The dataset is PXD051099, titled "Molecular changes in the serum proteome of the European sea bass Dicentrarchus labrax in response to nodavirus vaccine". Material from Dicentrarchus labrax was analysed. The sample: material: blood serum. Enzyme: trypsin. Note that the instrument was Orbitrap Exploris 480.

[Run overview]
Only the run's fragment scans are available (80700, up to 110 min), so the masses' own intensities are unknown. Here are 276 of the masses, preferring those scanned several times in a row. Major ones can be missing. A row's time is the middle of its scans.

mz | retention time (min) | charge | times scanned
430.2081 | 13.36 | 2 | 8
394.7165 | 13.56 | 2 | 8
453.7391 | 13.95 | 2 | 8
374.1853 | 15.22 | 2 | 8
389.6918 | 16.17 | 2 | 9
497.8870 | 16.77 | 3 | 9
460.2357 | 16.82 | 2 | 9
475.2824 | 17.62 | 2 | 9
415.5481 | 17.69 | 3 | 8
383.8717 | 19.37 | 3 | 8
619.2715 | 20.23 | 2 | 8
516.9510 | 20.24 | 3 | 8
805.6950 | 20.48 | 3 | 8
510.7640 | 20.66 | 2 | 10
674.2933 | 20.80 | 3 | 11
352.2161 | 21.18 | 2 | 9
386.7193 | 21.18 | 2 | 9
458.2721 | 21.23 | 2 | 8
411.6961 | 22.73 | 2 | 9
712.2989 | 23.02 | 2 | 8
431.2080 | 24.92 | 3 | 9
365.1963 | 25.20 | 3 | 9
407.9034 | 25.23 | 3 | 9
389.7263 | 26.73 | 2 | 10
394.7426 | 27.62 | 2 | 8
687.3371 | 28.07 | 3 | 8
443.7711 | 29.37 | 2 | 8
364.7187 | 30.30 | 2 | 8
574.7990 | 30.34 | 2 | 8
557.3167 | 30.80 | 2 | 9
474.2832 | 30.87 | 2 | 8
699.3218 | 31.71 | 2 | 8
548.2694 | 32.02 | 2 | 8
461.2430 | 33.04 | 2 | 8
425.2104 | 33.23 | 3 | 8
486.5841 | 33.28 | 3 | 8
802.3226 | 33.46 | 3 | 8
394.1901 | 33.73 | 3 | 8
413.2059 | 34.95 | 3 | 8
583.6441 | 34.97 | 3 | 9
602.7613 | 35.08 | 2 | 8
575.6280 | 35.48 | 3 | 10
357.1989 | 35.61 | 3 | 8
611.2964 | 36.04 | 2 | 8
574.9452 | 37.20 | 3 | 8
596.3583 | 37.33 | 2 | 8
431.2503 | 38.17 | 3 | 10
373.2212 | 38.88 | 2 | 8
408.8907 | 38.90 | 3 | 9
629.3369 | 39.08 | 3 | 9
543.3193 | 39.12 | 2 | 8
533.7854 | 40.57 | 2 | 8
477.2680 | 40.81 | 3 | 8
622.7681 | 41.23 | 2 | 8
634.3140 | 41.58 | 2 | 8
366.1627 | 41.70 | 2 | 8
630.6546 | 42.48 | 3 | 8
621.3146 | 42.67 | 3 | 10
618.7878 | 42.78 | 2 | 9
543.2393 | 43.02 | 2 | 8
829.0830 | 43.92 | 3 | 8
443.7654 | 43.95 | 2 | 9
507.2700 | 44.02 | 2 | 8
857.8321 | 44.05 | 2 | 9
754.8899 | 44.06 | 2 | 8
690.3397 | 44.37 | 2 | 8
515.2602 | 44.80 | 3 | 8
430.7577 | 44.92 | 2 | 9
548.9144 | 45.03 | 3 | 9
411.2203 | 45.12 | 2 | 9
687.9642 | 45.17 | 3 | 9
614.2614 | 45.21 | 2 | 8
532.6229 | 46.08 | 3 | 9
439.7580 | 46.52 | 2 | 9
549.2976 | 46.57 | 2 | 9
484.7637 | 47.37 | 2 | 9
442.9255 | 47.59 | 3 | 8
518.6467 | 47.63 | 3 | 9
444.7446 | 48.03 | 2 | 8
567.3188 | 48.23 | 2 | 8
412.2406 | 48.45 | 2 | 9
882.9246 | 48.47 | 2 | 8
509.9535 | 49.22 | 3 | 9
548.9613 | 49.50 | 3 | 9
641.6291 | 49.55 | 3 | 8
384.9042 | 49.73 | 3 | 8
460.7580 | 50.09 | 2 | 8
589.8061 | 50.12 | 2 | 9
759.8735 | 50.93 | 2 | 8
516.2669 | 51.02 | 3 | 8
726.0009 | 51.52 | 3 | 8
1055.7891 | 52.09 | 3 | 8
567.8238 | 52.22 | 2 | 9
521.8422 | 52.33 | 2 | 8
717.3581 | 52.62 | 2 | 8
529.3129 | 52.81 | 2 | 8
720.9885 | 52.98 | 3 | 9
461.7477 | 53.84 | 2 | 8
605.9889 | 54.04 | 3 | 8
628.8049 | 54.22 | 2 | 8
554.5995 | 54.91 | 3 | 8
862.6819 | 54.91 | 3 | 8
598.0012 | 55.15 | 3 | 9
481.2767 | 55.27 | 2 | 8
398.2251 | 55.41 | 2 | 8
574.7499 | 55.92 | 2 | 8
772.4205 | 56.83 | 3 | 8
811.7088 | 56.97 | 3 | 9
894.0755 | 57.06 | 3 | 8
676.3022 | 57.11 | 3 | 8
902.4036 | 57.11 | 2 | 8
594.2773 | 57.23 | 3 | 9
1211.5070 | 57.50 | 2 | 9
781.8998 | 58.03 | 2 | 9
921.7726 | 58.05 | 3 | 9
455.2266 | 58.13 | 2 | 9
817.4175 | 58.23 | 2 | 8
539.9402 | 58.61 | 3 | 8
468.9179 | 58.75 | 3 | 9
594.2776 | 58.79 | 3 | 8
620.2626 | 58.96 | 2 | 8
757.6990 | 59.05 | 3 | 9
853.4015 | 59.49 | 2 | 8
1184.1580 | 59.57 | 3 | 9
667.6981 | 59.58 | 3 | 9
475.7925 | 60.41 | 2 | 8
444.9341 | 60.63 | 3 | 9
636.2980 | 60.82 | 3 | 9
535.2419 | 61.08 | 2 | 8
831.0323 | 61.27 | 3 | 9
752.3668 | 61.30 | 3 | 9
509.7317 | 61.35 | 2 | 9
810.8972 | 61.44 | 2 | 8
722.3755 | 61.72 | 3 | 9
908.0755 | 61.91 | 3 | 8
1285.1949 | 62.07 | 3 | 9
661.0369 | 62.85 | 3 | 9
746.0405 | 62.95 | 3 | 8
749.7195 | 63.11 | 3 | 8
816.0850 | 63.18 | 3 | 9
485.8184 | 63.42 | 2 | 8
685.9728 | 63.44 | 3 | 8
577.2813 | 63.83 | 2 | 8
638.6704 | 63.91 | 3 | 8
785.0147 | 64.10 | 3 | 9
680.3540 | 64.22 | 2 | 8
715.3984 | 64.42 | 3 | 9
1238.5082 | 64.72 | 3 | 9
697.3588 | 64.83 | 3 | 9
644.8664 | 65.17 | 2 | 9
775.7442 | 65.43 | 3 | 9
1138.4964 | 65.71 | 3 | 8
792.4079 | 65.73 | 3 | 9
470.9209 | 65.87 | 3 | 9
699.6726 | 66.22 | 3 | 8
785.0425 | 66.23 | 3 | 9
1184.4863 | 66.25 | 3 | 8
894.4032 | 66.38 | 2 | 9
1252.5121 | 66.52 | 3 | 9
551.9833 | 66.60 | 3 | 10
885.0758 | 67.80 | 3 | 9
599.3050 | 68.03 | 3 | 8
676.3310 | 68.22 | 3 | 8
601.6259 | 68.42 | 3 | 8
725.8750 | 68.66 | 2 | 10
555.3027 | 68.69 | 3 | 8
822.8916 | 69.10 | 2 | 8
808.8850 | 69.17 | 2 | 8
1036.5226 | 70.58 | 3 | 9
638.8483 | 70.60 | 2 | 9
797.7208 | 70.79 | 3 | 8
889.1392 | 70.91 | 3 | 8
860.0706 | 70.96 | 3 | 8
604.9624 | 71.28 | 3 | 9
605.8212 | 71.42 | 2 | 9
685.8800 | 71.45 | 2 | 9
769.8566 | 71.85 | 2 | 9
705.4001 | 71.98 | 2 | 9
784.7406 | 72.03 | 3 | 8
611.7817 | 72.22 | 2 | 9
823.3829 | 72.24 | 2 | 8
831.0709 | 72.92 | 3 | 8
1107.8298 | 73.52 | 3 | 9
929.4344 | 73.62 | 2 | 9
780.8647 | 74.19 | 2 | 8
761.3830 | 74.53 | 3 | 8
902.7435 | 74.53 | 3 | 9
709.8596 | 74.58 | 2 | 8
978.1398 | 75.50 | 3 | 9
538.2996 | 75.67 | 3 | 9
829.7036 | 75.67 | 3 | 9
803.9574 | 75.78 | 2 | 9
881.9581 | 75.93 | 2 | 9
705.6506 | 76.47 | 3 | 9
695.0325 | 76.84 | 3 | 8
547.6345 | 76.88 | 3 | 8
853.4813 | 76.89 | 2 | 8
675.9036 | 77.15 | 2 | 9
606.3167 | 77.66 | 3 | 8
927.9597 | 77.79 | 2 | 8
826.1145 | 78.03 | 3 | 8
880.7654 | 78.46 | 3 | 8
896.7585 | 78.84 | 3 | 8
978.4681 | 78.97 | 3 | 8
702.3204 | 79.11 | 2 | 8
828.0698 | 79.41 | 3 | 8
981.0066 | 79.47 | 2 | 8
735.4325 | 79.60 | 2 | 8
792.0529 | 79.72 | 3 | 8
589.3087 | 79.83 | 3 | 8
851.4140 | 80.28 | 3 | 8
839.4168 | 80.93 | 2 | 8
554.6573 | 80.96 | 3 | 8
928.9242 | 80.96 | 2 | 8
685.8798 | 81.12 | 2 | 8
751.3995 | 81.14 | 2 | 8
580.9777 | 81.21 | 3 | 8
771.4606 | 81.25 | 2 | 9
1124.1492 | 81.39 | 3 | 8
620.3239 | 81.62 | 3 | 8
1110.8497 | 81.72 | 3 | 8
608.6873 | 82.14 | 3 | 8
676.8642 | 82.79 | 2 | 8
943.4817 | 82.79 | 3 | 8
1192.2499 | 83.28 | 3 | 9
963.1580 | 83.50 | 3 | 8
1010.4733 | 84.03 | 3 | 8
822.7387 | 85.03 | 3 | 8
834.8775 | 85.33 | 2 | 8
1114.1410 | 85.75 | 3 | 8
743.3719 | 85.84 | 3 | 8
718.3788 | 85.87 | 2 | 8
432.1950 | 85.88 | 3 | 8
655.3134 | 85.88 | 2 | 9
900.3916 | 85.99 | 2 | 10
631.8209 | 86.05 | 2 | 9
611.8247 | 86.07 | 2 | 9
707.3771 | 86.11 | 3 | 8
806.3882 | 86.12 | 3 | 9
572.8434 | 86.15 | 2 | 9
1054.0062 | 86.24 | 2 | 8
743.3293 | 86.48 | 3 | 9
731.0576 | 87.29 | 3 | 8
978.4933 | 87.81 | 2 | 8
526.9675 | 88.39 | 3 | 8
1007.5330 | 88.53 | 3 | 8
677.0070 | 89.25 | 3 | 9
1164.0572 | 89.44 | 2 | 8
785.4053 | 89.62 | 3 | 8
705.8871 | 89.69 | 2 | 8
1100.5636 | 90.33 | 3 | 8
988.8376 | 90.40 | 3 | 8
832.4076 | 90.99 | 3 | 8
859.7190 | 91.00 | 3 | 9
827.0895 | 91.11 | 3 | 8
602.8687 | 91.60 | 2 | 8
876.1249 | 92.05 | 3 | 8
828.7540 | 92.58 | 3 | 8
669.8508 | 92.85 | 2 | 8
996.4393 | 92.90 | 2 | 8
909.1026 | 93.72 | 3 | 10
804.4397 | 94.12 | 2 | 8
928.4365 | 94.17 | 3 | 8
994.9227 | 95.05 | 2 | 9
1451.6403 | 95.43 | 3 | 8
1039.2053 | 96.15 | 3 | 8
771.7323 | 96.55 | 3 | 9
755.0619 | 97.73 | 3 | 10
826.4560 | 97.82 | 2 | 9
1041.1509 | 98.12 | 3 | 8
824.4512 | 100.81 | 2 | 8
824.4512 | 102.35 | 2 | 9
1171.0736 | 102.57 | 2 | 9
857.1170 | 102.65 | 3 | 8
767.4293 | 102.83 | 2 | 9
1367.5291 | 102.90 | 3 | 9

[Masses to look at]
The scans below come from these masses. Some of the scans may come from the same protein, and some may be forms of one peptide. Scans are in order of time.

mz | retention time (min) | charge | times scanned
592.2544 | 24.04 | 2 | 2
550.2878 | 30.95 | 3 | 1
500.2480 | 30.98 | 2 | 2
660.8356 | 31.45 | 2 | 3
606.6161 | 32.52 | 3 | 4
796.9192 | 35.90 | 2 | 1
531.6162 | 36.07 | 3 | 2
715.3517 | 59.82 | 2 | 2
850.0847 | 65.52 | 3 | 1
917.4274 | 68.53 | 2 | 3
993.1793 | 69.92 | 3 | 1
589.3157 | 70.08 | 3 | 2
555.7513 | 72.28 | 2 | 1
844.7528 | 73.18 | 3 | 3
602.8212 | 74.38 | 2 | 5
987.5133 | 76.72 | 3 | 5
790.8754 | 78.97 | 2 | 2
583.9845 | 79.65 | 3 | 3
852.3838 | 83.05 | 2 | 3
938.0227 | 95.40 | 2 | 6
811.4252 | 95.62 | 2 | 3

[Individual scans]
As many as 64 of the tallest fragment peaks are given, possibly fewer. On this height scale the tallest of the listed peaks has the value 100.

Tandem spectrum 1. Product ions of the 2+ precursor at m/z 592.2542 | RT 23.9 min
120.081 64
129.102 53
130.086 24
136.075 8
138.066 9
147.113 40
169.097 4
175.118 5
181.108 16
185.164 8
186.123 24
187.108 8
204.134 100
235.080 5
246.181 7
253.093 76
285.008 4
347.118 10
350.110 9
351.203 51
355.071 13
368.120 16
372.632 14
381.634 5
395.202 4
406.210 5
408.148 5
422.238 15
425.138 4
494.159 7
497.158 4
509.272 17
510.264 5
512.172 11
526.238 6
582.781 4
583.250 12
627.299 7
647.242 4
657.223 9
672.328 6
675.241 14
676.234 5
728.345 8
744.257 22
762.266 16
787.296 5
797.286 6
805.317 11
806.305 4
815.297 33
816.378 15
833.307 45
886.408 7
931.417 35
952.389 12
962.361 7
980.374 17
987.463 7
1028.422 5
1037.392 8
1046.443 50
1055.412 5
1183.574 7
Call: HDDGSYSAFGK
ID confidence: almost certain
Identified fragments: 147.113: y1, 204.134: y2, 351.203: y3, 422.238: y4, 509.272: y5, 672.328: y6, 816.378: y8, 931.417: y9, 1046.443: y10, 253.093: b2, 368.120: b3, 425.138: b4, 512.172: b5, 675.241: b6, 762.266: b7, 381.634: b7 2+, 833.307: b8, 980.374: b9, 1037.392: b10, 129.102: y1-H2O, 130.086: y1-NH3, 186.123: y2-H2O, 187.108: y2-NH3, 1028.422: y10-H2O, 235.080: b2-H2O, 350.110: b3-H2O, 494.159: b5-H2O, 657.223: b6-H2O, 744.257: b7-H2O, 372.632: b7-H2O 2+, 815.297: b8-H2O, 408.148: b8-H2O 2+, 962.361: b9-H2O, 647.242: a6, 583.250: precursor-H2O 2+, 120.081: Imm-F, 136.075: Imm-Y
Apparently also in the isolation window: IVHDKPVTGTTTMYGR, charge 3, m/z 592.64; its peaks: 175.118: y1, 395.202: y3, 886.408: y8, 987.463: y9, 1183.574: y11

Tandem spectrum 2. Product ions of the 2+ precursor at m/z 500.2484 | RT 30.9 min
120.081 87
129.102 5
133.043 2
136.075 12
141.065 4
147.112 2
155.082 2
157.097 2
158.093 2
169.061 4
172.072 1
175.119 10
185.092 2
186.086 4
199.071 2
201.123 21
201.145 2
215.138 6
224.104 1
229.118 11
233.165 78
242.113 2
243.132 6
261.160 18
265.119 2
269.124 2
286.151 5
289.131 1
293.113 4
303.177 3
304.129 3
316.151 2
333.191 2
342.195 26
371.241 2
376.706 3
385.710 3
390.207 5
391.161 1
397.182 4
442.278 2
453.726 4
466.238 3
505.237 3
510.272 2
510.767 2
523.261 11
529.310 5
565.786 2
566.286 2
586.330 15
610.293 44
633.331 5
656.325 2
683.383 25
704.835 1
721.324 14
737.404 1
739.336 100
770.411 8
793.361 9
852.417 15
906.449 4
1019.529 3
Call: FLESGYQR
ID confidence: almost certain
Identified fragments: 175.119: y1, 303.177: y2, 466.238: y3, 523.261: y4, 610.293: y5, 739.336: y6, 852.417: y7, 261.160: b2, 158.093: y1-NH3, 286.151: y2-NH3, 721.324: y6-H2O, 233.165: a2, 215.138: internal-LE-CO, 243.132: internal-LE, 120.081: Imm-F, 136.075: Imm-Y
Apparently also in the isolation window: DLSPGSAPVR, charge 2, m/z 499.77; its peaks: 229.118: b2, 316.151: b3, 371.241: y3, 442.278: y4, 529.310: y5, 586.330: y6, 683.383: y7, 770.411: y8

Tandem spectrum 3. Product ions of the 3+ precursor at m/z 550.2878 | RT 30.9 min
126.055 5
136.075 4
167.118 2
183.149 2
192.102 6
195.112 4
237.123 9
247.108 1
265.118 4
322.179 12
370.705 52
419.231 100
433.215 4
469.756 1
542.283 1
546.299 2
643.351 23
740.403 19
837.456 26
Call: STGQLTTEIQDKATR
ID confidence: about even
Identified fragments: none

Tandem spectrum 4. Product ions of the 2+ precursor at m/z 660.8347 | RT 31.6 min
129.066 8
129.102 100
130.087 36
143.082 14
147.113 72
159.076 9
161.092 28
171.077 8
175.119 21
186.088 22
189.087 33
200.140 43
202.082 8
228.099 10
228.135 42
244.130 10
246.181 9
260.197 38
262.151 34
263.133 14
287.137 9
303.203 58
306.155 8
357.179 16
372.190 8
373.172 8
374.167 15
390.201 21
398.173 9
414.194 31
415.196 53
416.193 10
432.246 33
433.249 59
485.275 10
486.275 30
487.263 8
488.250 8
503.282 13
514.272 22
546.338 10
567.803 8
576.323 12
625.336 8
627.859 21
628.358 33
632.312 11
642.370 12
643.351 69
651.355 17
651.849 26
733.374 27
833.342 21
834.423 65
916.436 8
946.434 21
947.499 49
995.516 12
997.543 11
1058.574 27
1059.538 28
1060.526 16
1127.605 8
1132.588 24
Call: STGQLTTEIQDK
ID confidence: almost certain
Identified fragments: 147.113: y1, 390.201: y3, 503.282: y4, 733.374: y6, 834.423: y7, 947.499: y8, 1132.588: y10, 189.087: b2, 374.167: b4, 1059.538: b10, 129.102: y1-H2O, 130.087: y1-NH3, 244.130: y2-H2O, 372.190: y3-H2O, 373.172: y3-NH3, 485.275: y4-H2O, 171.077: b2-H2O, 228.099: b3-H2O, 161.092: a2, 287.137: internal-TGQ, 357.179: internal-IQD

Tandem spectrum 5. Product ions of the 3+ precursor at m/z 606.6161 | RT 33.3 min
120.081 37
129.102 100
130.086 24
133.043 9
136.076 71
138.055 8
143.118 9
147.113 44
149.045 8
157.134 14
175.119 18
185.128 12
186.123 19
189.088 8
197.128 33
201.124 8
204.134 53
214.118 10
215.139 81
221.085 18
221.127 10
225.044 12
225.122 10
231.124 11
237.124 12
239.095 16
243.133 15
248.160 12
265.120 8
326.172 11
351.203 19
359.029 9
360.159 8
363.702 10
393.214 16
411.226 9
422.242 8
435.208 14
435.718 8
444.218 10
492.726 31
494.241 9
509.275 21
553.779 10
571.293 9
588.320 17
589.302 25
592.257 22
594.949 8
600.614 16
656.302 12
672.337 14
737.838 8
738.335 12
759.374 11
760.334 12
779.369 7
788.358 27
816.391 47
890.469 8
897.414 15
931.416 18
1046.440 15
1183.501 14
Relative to scan 1, the neutral mass is about 634.33 Da heavier. Recurring here: that scan's y2, y3, y4, y5, y6, y8, y9 and y10.
Call: ELTYKHDDGSYSAFGK
ID confidence: almost certain
Identified fragments: 147.113: y1, 204.134: y2, 351.203: y3, 422.242: y4, 509.275: y5, 672.337: y6, 759.374: y7, 816.391: y8, 931.416: y9, 1046.440: y10, 1183.501: y11, 592.257: y11 2+, 656.302: y12 2+, 737.838: y13 2+, 788.358: y14 2+, 243.133: b2, 444.218: b7 2+, 129.102: y1-H2O, 130.086: y1-NH3, 186.123: y2-H2O, 225.122: b2-H2O, 326.172: b3-H2O, 435.208: b7-H2O 2+, 492.726: b8-H2O 2+, 215.139: a2, 600.614: precursor-H2O 3+, 237.124: internal-TY-CO, 265.120: internal-TY, 393.214: internal-TYK, 120.081: Imm-F, 136.076: Imm-Y, 738.335: y13 2+ 13C

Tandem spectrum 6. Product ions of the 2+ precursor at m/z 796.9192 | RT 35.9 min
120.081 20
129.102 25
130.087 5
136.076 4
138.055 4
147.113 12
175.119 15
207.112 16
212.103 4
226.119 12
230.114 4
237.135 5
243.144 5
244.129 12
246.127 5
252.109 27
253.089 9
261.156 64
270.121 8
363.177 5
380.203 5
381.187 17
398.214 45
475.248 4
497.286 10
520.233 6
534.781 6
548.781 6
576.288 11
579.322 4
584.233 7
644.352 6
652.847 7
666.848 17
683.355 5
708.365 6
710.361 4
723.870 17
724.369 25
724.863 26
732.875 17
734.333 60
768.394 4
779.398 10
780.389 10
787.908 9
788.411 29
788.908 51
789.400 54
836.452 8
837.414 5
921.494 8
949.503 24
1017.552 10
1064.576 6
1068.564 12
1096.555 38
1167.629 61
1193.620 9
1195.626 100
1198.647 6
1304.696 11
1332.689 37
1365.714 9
Call: SFGGARPYIFVHNK
ID confidence: highly likely
Identified fragments: 147.113: y1, 261.156: y2, 398.214: y3, 497.286: y4, 644.352: y5, 1017.552: y8, 576.288: b6, 475.248: b9 2+, 1096.555: b10, 548.781: b10 2+, 1195.626: b11, 1332.689: b12, 666.848: b12 2+, 723.870: b13 2+, 129.102: y1-H2O, 130.087: y1-NH3, 243.144: y2-H2O, 244.129: y2-NH3, 380.203: y3-H2O, 381.187: y3-NH3, 207.112: a2, 1068.564: a10, 1167.629: a11, 1304.696: a12, 787.908: precursor-H2O 2+, 788.411: precursor-NH3 2+, 237.135: internal-VH, 252.109: internal-HN, 120.081: Imm-F, 136.076: Imm-Y, 724.369: b13 2+ 13C, 788.908: precursor-NH3 2+ 13C

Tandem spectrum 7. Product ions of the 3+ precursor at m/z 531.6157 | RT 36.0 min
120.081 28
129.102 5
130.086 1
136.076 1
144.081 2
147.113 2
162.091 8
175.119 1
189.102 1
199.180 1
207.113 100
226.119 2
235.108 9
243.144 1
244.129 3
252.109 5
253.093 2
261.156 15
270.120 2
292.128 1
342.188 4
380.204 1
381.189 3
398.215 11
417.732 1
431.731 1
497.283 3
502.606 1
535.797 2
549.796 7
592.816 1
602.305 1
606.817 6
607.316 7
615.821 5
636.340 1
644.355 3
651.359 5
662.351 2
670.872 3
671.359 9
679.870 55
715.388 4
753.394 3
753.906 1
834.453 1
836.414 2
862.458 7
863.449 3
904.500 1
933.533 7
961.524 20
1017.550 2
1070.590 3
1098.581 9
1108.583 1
The same neutral mass as scan 6, in a different charge state and at about the same time. Shared peaks include that scan's y1, y2, y3, y4, y5 and y8.
Call: SFGGARPYIFVHNK
ID confidence: almost certain
Identified fragments: 147.113: y1, 261.156: y2, 398.215: y3, 497.283: y4, 644.355: y5, 1017.550: y8, 651.359: y11 2+, 679.870: y12 2+, 502.606: y13 3+, 235.108: b2, 292.128: b3, 129.102: y1-H2O, 130.086: y1-NH3, 243.144: y2-H2O, 244.129: y2-NH3, 380.204: y3-H2O, 381.189: y3-NH3, 671.359: y12-NH3 2+, 207.113: a2, 252.109: internal-HN, 342.188: internal-GGAR, 120.081: Imm-F, 136.076: Imm-Y

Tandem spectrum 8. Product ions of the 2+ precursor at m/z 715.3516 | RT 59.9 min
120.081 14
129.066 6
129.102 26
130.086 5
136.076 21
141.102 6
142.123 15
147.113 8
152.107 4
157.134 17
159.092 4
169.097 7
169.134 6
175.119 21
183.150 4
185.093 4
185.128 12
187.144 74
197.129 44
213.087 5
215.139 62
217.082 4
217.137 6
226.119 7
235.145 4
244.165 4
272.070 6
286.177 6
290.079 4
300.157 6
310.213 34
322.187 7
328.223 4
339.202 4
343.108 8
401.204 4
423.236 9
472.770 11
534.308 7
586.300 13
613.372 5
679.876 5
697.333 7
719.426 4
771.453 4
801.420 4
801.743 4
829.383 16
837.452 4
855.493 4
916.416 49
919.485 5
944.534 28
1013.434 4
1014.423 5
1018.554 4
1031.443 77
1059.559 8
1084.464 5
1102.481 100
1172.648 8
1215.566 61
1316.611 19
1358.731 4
Call: ITLADSDQYTFR
ID confidence: almost certain
Identified fragments: 175.119: y1, 322.187: y2, 423.236: y3, 586.300: y4, 829.383: y6, 916.416: y7, 1031.443: y8, 1102.481: y9, 1215.566: y10, 1316.611: y11, 215.139: b2, 328.223: b3, 697.333: y5-NH3, 1013.434: y8-H2O, 1014.423: y8-NH3, 1084.464: y9-H2O, 197.129: b2-H2O, 310.213: b3-H2O, 187.144: a2, 157.134: internal-LA-CO, 185.128: internal-LA, 286.177: internal-TLA, 300.157: internal-LAD, 401.204: internal-TLAD, 120.081: Imm-F, 136.076: Imm-Y

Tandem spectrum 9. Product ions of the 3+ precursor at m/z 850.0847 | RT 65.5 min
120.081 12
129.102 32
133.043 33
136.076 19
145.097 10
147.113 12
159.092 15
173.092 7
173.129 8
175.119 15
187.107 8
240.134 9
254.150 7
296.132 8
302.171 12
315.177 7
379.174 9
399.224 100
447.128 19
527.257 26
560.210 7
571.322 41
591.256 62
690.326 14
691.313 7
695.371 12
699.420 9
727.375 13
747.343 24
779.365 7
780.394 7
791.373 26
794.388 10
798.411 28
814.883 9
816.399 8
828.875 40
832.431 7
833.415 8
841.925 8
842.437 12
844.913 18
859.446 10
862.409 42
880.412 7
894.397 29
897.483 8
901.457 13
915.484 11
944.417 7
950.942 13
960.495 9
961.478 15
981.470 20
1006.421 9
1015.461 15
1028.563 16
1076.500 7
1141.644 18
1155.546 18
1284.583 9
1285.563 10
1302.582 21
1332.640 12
Call: VSAEALKTDILC(cam)GNDVATVPDM(ox)GR
ID confidence: almost certain
Identified fragments: 175.119: y1, 379.174: y3, 591.256: y5, 296.132: y5 2+, 690.326: y6, 791.373: y7, 862.409: y8, 961.478: y9, 1076.500: y10, 187.107: b2, 915.484: b9, 1028.563: b10, 1141.644: b11, 571.322: b11 2+, 794.388: b15 2+, 315.177: y3-CH4SO, 527.257: y5-CH4SO, 727.375: y7-CH4SO, 798.411: y8-CH4SO, 897.483: y9-CH4SO, 240.134: b3-H2O, 447.128: internal-C(cam)GND, 133.043: Imm-C(cam)
Apparently also in the isolation window: EEWDKGNFPQAPPSV, charge 2, m/z 850.90; its peaks: 302.171: y3, 399.224: y4, 695.371: y7, 842.437: y8, 1006.421: b8, 1302.582: b11

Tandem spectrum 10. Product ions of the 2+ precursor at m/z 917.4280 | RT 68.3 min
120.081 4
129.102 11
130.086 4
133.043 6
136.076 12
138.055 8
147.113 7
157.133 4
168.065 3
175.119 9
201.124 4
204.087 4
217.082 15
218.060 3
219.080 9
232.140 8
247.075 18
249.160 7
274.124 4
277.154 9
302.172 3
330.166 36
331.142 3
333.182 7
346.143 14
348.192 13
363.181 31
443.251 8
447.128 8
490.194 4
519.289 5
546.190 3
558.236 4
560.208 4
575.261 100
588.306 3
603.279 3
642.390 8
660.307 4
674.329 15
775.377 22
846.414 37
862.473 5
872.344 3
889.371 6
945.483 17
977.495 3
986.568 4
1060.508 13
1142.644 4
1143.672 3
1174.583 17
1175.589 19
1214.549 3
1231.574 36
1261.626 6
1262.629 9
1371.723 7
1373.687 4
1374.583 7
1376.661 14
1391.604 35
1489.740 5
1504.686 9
Call: TDILC(cam)GNDVATVPDMGR
ID confidence: almost certain
Identified fragments: 175.119: y1, 232.140: y2, 363.181: y3, 575.261: y5, 674.329: y6, 775.377: y7, 846.414: y8, 945.483: y9, 1060.508: y10, 1231.574: y12, 1391.604: y13, 1504.686: y14, 217.082: b2, 330.166: b3, 443.251: b4, 603.279: b5, 660.307: b6, 889.371: b8, 558.236: y5-NH3, 1214.549: y12-NH3, 1374.583: y13-NH3, 872.344: b8-NH3, 302.172: a3, 201.124: internal-TV, 218.060: internal-C(cam)G, 219.080: internal-DM-CO, 247.075: internal-DM, 274.124: internal-LC(cam), 331.142: internal-LC(cam)G, 447.128: internal-C(cam)GND, 133.043: Imm-C(cam)

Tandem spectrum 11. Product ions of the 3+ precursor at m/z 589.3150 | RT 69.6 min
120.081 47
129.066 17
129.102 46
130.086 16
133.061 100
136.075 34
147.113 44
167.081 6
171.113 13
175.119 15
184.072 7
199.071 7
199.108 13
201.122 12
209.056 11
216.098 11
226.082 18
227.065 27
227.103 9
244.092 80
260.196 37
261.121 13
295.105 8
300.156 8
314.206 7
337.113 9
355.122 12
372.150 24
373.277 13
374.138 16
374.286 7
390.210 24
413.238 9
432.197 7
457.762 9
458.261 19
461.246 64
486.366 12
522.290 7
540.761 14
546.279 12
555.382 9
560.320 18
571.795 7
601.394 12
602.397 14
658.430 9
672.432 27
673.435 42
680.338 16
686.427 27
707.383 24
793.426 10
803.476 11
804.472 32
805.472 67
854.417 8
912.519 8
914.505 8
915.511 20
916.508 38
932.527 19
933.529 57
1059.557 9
Call: KISLLMPEM(ox)FVAGSAR
ID confidence: almost certain
Identified fragments: 175.119: y1, 390.210: y4, 461.246: y5, 560.320: y6, 707.383: y7, 854.417: y8, 540.761: y10 2+, 555.382: b5, 686.427: b6, 912.519: b8, 1059.557: b9, 658.430: a6, 120.081: Imm-F
Apparently also in the isolation window: DQQMADLILK, charge 2, m/z 587.81; its peaks: 147.113: y1, 244.092: b2, 260.196: y2, 372.150: b3, 373.277: y3, 486.366: y4, 601.394: y5, 672.432: y6

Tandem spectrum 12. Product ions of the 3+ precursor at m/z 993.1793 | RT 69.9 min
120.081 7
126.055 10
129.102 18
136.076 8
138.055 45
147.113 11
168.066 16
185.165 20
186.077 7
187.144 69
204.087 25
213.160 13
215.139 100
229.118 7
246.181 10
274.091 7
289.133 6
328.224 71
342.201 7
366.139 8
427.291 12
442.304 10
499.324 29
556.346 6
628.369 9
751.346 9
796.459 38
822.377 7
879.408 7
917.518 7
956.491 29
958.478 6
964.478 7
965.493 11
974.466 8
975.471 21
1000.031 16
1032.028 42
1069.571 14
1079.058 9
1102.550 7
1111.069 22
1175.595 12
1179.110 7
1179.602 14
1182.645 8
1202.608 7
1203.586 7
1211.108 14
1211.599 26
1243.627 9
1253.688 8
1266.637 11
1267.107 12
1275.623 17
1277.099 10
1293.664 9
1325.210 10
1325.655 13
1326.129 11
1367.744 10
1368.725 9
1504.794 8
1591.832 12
Call: TLLVEAEGTPQM(ox)VSHNALLC(cam)PAEGPVVK selected as M+1
ID confidence: highly likely
Also possible: TLLVEAEGTP(ox)QMVSHNALLC(cam)PAEGPVVK selected as M+1, less likely
The doubt is over which residue is modified.
Identified fragments (first sequence): 147.113: y1, 246.181: y2, 442.304: y4, 499.324: y5, 628.369: y6, 796.459: y8, 956.491: y9, 1069.571: y10, 1182.645: y11, 1253.688: y12, 1367.744: y13, 1504.794: y14, 1591.832: y15, 1032.028: y19 2+, 1111.069: y21 2+, 1175.595: y22 2+, 1211.108: y23 2+, 1275.623: y24 2+, 215.139: b2, 328.224: b3, 427.291: b4, 129.102: y1-H2O, 1000.031: y19-CH4SO 2+, 1079.058: y21-CH4SO 2+, 1102.550: y21-NH3 2+, 1179.110: y23-CH4SO 2+, 1243.627: y24-CH4SO 2+, 1267.107: y24-NH3 2+, 187.144: a2, 185.165: internal-LV-CO, 213.160: internal-LV, 229.118: internal-VE, 342.201: internal-LVE, 1179.602: y23-CH4SO 2+ 13C, 1211.599: y23 2+ 13C

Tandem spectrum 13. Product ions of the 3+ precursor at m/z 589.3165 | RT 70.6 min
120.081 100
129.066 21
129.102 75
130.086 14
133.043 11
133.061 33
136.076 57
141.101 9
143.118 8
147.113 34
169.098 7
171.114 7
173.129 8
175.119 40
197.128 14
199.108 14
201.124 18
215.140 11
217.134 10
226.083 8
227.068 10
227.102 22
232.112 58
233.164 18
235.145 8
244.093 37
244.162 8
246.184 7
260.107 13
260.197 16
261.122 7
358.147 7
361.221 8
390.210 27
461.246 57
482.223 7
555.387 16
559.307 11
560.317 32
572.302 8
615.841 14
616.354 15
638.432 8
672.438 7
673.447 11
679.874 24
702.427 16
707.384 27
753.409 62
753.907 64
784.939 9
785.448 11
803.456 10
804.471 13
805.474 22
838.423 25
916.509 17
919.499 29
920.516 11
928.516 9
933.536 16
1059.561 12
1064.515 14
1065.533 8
The same precursor as scan 11. A modification may sit on another residue here, which would move the fragments between the two sites. Recurring here: that scan's b5, b9, y1, y4, y5, y6 and y7.
Call: KISLLM(ox)PEMFVAGSAR
ID confidence: almost certain
Identified fragments: 175.119: y1, 390.210: y4, 461.246: y5, 560.317: y6, 707.384: y7, 838.423: y8, 1064.515: y10, 555.387: b5, 702.427: b6, 928.516: b8, 1059.561: b9, 120.081: Imm-F

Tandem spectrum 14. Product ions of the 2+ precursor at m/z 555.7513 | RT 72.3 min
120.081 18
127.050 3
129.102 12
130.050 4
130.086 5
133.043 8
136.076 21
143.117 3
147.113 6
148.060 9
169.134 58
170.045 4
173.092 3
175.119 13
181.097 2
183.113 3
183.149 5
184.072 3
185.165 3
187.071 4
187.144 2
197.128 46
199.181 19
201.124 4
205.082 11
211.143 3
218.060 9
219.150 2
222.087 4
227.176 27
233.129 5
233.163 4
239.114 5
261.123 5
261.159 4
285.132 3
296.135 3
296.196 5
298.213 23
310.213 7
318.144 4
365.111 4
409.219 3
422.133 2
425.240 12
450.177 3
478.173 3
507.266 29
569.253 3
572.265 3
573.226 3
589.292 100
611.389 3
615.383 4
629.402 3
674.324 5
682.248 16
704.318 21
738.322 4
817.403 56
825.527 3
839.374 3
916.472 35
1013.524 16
Call: LLAMPYGC(cam)GE
ID confidence: almost certain
Identified fragments: 148.060: y1, 205.082: y2, 365.111: y3, 422.133: y4, 682.248: y6, 227.176: b2, 298.213: b3, 130.050: y1-H2O, 187.071: y2-H2O, 199.181: a2, 133.043: Imm-C(cam), 136.076: Imm-Y

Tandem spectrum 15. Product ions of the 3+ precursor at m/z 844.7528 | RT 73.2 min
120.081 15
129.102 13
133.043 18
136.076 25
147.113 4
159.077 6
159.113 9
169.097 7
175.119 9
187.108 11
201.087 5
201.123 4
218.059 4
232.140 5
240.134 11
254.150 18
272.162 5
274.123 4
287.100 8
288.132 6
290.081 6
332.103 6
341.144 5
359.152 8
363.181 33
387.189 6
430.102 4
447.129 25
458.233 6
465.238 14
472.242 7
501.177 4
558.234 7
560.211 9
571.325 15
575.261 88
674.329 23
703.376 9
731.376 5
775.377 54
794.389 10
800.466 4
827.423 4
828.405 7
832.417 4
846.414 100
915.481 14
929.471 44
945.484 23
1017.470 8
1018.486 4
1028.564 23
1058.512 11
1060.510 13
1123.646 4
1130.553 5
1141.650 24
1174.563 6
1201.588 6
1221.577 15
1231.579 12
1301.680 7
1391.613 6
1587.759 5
Compared with scan 9, the neutral mass is about 16.00 Da lighter. Shared peaks include scan 9's b2, b9, b10, b11, b11 2+, b15 2+ and y1. Moved by the same mass, divided by the ion's charge: that scan's y3 to 363.181, y5 to 575.261, y5 2+ to 288.132, y6 to 674.329, y7 to 775.377.
Call: VSAEALKTDILC(cam)GNDVATVPDMGR
ID confidence: almost certain
Identified fragments: 175.119: y1, 232.140: y2, 363.181: y3, 575.261: y5, 288.132: y5 2+, 674.329: y6, 775.377: y7, 846.414: y8, 945.484: y9, 1060.510: y10, 1174.563: y11, 1231.579: y12, 1391.613: y13, 187.108: b2, 387.189: b4, 915.481: b9, 1028.564: b10, 1141.650: b11, 571.325: b11 2+, 1301.680: b12, 1587.759: b15, 794.389: b15 2+, 558.234: y5-NH3, 828.405: y8-H2O, 169.097: b2-H2O, 240.134: b3-H2O, 1123.646: b11-H2O, 159.113: a2, 159.077: internal-SA, 201.087: internal-AE, 201.123: internal-TV, 218.059: internal-C(cam)G, 254.150: internal-VAT-H2O, 272.162: internal-VAT, 274.123: internal-LC(cam), 287.100: internal-GND, 332.103: internal-C(cam)GN, 447.129: internal-C(cam)GND, 133.043: Imm-C(cam)

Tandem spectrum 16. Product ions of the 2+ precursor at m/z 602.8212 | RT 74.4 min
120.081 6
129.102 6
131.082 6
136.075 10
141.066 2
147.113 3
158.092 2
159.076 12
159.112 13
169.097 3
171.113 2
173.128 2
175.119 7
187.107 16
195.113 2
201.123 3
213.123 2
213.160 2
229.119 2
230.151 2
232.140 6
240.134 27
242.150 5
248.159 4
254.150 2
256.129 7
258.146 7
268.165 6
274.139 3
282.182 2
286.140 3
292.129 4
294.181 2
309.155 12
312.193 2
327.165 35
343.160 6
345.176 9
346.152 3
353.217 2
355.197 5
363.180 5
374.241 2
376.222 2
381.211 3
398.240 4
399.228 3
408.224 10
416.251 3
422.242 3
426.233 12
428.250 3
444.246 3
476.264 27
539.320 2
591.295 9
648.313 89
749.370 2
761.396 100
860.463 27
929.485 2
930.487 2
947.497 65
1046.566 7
Call: ASVSVLGDLMGR
ID confidence: almost certain
Identified fragments: 175.119: y1, 232.140: y2, 363.180: y3, 476.264: y4, 591.295: y5, 648.313: y6, 761.396: y7, 860.463: y8, 947.497: y9, 1046.566: y10, 159.076: b2, 258.146: b3, 345.176: b4, 444.246: b5, 158.092: y1-NH3, 346.152: y3-NH3, 929.485: y9-H2O, 141.066: b2-H2O, 240.134: b3-H2O, 327.165: b4-H2O, 426.233: b5-H2O, 539.320: b6-H2O, 131.082: a2, 230.151: a3, 416.251: a5, 159.112: internal-SV-CO, 169.097: internal-SV-H2O, 171.113: internal-LG, 187.107: internal-SV, 201.123: internal-DL-CO, 213.160: internal-VL, 229.119: internal-DL, 256.129: internal-SVS-H2O, 274.139: internal-SVS, 286.140: internal-LGD, 930.487: y9-H2O 13C

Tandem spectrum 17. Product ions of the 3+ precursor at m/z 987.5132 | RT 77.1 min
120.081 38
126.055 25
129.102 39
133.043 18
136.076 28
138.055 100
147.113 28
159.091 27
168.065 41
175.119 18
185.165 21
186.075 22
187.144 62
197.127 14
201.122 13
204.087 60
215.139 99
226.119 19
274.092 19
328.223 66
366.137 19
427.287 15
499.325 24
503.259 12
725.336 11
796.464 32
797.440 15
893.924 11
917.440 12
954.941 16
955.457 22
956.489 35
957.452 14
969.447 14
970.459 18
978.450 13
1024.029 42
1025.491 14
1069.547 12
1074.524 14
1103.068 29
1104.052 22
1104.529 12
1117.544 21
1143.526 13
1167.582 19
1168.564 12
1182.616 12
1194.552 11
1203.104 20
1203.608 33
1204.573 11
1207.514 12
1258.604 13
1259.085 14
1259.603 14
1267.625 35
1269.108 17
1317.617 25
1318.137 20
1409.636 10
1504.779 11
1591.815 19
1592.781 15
Call: TLLVEAEGTPQMVSHNALLC(cam)PAEGPVVK
ID confidence: highly likely
Identified fragments: 147.113: y1, 499.325: y5, 796.464: y8, 956.489: y9, 1591.815: y15, 1024.029: y19 2+, 1103.068: y21 2+, 1167.582: y22 2+, 1203.104: y23 2+, 1267.625: y24 2+, 215.139: b2, 328.223: b3, 427.287: b4, 129.102: y1-H2O, 197.127: b2-H2O, 1074.524: b20-NH3 2+, 187.144: a2, 133.043: Imm-C(cam), 1203.608: y23 2+ 13C

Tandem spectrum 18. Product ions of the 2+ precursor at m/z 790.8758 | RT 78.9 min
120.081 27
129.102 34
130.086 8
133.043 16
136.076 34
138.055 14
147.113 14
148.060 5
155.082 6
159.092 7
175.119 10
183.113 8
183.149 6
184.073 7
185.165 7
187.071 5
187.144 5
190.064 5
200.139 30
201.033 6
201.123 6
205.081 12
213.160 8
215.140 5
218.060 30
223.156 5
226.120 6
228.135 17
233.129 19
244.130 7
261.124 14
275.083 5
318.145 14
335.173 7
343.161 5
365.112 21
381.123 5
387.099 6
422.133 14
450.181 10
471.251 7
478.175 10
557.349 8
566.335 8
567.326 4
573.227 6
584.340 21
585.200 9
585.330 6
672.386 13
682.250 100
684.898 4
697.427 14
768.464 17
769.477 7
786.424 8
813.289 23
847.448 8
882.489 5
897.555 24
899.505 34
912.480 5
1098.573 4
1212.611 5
Compared with scan 14, the neutral mass is about 470.25 Da heavier. The peaks in common include that scan's y1, y2, y3, y4 and y6. Moved by the same mass: that scan's b2 to 697.427 (b6 here), b3 to 768.464 (b7 here).
Call: NLDKLLAMPYGC(cam)GE
ID confidence: almost certain
Identified fragments: 148.060: y1, 205.081: y2, 365.112: y3, 422.133: y4, 585.200: y5, 682.250: y6, 813.289: y7, 228.135: b2, 343.161: b3, 471.251: b4, 584.340: b5, 697.427: b6, 768.464: b7, 899.505: b8, 187.071: y2-H2O, 566.335: b5-H2O, 200.139: a2, 190.064: internal-GC(cam)-CO, 218.060: internal-GC(cam), 233.129: internal-PY-CO, 244.130: internal-DK, 261.124: internal-PY, 275.083: internal-GC(cam)G, 318.145: internal-PYG, 381.123: internal-YGC(cam), 478.175: internal-PYGC(cam), 133.043: Imm-C(cam), 136.076: Imm-Y

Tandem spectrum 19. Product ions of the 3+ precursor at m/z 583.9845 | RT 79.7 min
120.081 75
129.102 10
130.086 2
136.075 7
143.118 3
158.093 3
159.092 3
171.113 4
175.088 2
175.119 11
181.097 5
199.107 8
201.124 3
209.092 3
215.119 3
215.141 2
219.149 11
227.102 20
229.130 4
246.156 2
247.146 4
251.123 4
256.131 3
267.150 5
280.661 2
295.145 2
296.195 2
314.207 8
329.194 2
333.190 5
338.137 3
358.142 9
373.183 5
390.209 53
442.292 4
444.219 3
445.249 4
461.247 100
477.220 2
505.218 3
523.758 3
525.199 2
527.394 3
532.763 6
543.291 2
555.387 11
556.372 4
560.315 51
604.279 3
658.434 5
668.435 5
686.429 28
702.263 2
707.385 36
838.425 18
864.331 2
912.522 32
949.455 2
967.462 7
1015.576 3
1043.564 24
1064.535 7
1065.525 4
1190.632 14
Compared with scan 11, the neutral mass is about 15.99 Da lighter. Recurring here: scan 11's b5, b6, b8, y1, y4, y5, y6 and y7. Moved by the same mass, divided by the ion's charge: that scan's b9 to 1043.564, y8 to 838.425, y10 2+ to 532.763.
Call: KISLLMPEMFVAGSAR
ID confidence: almost certain
Identified fragments: 175.119: y1, 246.156: y2, 333.190: y3, 390.209: y4, 461.247: y5, 560.315: y6, 280.661: y6 2+, 707.385: y7, 838.425: y8, 967.462: y9, 532.763: y10 2+, 555.387: b5, 686.429: b6, 912.522: b8, 1043.564: b9, 1190.632: b10, 158.093: y1-NH3, 229.130: y2-NH3, 373.183: y4-NH3, 444.219: y5-NH3, 543.291: y6-NH3, 949.455: y9-H2O, 523.758: y10-H2O 2+, 527.394: a5, 658.434: a6, 143.118: internal-VA-CO, 171.113: internal-VA, 199.107: internal-PE-CO, 201.124: internal-IS, 209.092: internal-PE-H2O, 219.149: internal-FV-CO, 227.102: internal-PE, 247.146: internal-FV, 296.195: internal-ISL-H2O, 314.207: internal-ISL, 358.142: internal-MPE, 445.249: internal-SLLM, 604.279: internal-PEMFV, 120.081: Imm-F

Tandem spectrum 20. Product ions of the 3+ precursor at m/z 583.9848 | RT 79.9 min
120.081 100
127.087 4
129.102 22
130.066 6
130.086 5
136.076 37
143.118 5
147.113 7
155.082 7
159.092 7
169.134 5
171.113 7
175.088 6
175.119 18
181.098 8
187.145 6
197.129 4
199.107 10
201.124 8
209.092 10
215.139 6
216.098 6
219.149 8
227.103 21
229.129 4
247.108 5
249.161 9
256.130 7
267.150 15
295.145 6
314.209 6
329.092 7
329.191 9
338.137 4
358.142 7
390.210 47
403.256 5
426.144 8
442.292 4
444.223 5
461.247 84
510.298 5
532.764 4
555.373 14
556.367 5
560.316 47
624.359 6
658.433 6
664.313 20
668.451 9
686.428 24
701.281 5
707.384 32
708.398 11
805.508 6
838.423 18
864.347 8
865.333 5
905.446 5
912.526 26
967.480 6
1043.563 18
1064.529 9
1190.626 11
The same precursor as scan 19 and at about the same time. The peaks in common include that scan's b10, y1, y4, y5, y6, y7, y8 and y10 2+.
Call: KISLLMPEMFVAGSAR
ID confidence: almost certain
Identified fragments: 175.119: y1, 390.210: y4, 461.247: y5, 560.316: y6, 707.384: y7, 838.423: y8, 1064.529: y10, 532.764: y10 2+, 686.428: b6, 912.526: b8, 1043.563: b9, 1190.626: b10, 229.129: y2-NH3, 444.223: y5-NH3, 658.433: a6, 143.118: internal-VA-CO, 171.113: internal-VA, 199.107: internal-PE-CO, 201.124: internal-IS, 209.092: internal-PE-H2O, 216.098: internal-AGS, 227.103: internal-PE, 314.209: internal-ISL, 358.142: internal-MPE, 120.081: Imm-F

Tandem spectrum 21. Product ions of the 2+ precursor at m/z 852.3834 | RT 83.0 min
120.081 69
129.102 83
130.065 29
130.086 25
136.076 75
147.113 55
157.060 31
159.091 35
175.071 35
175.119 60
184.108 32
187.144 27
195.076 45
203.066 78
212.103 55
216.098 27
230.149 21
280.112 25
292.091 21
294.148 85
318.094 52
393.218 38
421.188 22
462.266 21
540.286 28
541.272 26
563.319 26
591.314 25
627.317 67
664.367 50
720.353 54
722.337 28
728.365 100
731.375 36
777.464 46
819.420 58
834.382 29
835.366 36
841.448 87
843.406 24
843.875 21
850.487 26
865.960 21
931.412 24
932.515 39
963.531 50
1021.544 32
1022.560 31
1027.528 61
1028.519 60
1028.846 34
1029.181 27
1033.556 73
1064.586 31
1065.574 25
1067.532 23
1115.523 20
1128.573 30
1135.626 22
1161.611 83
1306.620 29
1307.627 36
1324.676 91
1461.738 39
Call: SDDSGNTWLTSFVM(ox)K
ID confidence: almost certain
Identified fragments: 147.113: y1, 294.148: y2, 393.218: y3, 540.286: y4, 627.317: y5, 728.365: y6, 841.448: y7, 1027.528: y8, 1128.573: y9, 203.066: b2, 318.094: b3, 129.102: y1-H2O, 130.086: y1-NH3, 230.149: y2-CH4SO, 563.319: y5-CH4SO, 664.367: y6-CH4SO, 963.531: y8-CH4SO, 175.071: a2, 843.875: precursor-NH3 2+, 120.081: Imm-F, 159.091: Imm-W

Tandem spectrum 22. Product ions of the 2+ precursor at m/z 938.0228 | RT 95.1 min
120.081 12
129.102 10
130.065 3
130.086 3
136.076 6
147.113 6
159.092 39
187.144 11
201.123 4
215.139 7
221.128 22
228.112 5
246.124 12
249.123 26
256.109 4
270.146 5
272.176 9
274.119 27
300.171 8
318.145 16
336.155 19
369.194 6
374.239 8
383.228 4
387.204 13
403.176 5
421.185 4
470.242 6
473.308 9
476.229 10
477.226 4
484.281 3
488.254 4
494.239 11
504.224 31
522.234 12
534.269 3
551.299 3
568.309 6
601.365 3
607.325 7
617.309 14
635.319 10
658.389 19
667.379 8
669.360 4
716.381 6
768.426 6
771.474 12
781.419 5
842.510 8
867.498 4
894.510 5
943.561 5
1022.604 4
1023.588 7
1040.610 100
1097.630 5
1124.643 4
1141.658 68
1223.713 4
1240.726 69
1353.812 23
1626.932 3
Call: TFSWIVTPTALGQVNLK
ID confidence: almost certain
Identified fragments: 147.113: y1, 374.239: y3, 473.308: y4, 601.365: y5, 658.389: y6, 771.474: y7, 842.510: y8, 943.561: y9, 1040.610: y10, 1141.658: y11, 1240.726: y12, 1353.812: y13, 1626.932: y15, 249.123: b2, 336.155: b3, 522.234: b4, 635.319: b5, 129.102: y1-H2O, 130.086: y1-NH3, 1022.604: y10-H2O, 1023.588: y10-NH3, 318.145: b3-H2O, 504.224: b4-H2O, 617.309: b5-H2O, 716.381: b6-H2O, 221.128: a2, 494.239: a4, 607.325: a5, 201.123: internal-VT, 246.124: internal-SW-CO, 256.109: internal-SW-H2O, 270.146: internal-PTA, 272.176: internal-WI-CO, 274.119: internal-SW, 300.171: internal-WI, 369.194: internal-SWI-H2O, 383.228: internal-PTAL, 387.204: internal-SWI, 403.176: internal-FSW-H2O, 421.185: internal-FSW, 534.269: internal-FSWI, 568.309: internal-PTALGQ, 120.081: Imm-F, 159.092: Imm-W

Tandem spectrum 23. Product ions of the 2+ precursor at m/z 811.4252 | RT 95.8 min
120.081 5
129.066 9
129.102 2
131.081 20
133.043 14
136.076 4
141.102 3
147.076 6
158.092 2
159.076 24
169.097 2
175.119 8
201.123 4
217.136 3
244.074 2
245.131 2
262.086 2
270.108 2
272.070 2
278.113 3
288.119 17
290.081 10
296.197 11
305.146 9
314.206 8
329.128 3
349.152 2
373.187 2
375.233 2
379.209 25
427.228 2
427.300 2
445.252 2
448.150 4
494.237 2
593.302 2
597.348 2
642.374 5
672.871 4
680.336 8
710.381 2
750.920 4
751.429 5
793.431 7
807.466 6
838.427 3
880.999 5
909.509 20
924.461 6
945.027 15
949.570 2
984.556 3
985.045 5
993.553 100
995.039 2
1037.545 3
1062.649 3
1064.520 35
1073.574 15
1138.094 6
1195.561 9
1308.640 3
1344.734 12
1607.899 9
Compared with scan 20, this peptide measures about 128.10 Da lighter. Shared peaks include that scan's y1, y8 and y10.
Call: ISLLMPEMFVAGSAR
ID confidence: highly likely
Identified fragments: 175.119: y1, 838.427: y8, 1064.520: y10, 1195.561: y11, 1308.640: y12, 201.123: b2, 314.206: b3, 158.092: y1-NH3, 373.187: y4-NH3, 296.197: b3-H2O, 120.081: Imm-F
Apparently also in the isolation window: SAEC(cam)PAGFIRPPLIMLSVDGFR, charge 3, m/z 811.75; its peaks: 159.076: b2, 288.119: b3, 379.209: y3, 448.150: b4, 494.237: y4, 593.302: y5, 680.336: y6, 924.461: y8, 1037.545: y9, 1344.734: y12

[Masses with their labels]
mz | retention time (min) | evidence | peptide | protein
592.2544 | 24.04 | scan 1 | HDDGSYSAFGK | Alpha-2-macroglobulin (A0A8P4G962)
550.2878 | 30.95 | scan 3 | STGQLTTEIQDKATR (uncertain) | Alpha-2-macroglobulin (A0A8P4G962), if the peptide is right
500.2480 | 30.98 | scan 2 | FLESGYQR | Alpha-2-macroglobulin (A0A8P4G962)
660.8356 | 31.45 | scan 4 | STGQLTTEIQDK | Alpha-2-macroglobulin (A0A8P4G962)
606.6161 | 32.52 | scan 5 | ELTYKHDDGSYSAFGK | Alpha-2-macroglobulin (A0A8P4G962)
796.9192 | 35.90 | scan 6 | SFGGARPYIFVHNK | Alpha-2-macroglobulin (A0A8P4G962)
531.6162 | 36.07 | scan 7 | SFGGARPYIFVHNK | Alpha-2-macroglobulin (A0A8P4G962)
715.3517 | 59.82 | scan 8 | ITLADSDQYTFR | Alpha-2-macroglobulin (A0A8P4G962)
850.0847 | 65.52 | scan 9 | VSAEALKTDILC(cam)GNDVATVPDM(ox)GR | Alpha-2-macroglobulin (A0A8P4G962)
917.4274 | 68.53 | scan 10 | TDILC(cam)GNDVATVPDMGR | Alpha-2-macroglobulin (A0A8P4G962)
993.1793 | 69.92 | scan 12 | TLLVEAEGTPQM(ox)VSHNALLC(cam)PAEGPVVK selected as M+1 (site uncertain) | Alpha-2-macroglobulin (A0A8P4G962)
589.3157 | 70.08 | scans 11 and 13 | KISLLM(ox)PEMFVAGSAR | Alpha-2-macroglobulin (A0A8P4G962)
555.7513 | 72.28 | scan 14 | LLAMPYGC(cam)GE | Alpha-2-macroglobulin (A0A8P4G962)
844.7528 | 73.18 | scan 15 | VSAEALKTDILC(cam)GNDVATVPDMGR | Alpha-2-macroglobulin (A0A8P4G962)
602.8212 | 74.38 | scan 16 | ASVSVLGDLMGR | Alpha-2-macroglobulin (A0A8P4G962)
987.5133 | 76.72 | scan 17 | TLLVEAEGTPQMVSHNALLC(cam)PAEGPVVK | Alpha-2-macroglobulin (A0A8P4G962)
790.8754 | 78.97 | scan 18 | NLDKLLAMPYGC(cam)GE | Alpha-2-macroglobulin (A0A8P4G962)
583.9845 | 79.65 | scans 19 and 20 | KISLLMPEMFVAGSAR | Alpha-2-macroglobulin (A0A8P4G962)
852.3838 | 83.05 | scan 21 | SDDSGNTWLTSFVM(ox)K | Alpha-2-macroglobulin (A0A8P4G962)
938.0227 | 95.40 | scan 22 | TFSWIVTPTALGQVNLK | Alpha-2-macroglobulin (A0A8P4G962)
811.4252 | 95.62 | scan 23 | ISLLMPEMFVAGSAR | Alpha-2-macroglobulin (A0A8P4G962)

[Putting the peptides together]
- Scans 1, 2, 4, 5, 6, 7, 8, 9, 10, 11, 12, 13, 14, 15, 16, 17, 18, 19, 20, 21, 22 and 23: 16 peptides of Alpha-2-macroglobulin (LOC127362918, A0A8P4G962). These scans cover residues 875-886, 904-944, 951-1006, 1010-1023, 1041-1052 and 1056-1108 of its 1506 residues. Scan 3 may belong here too.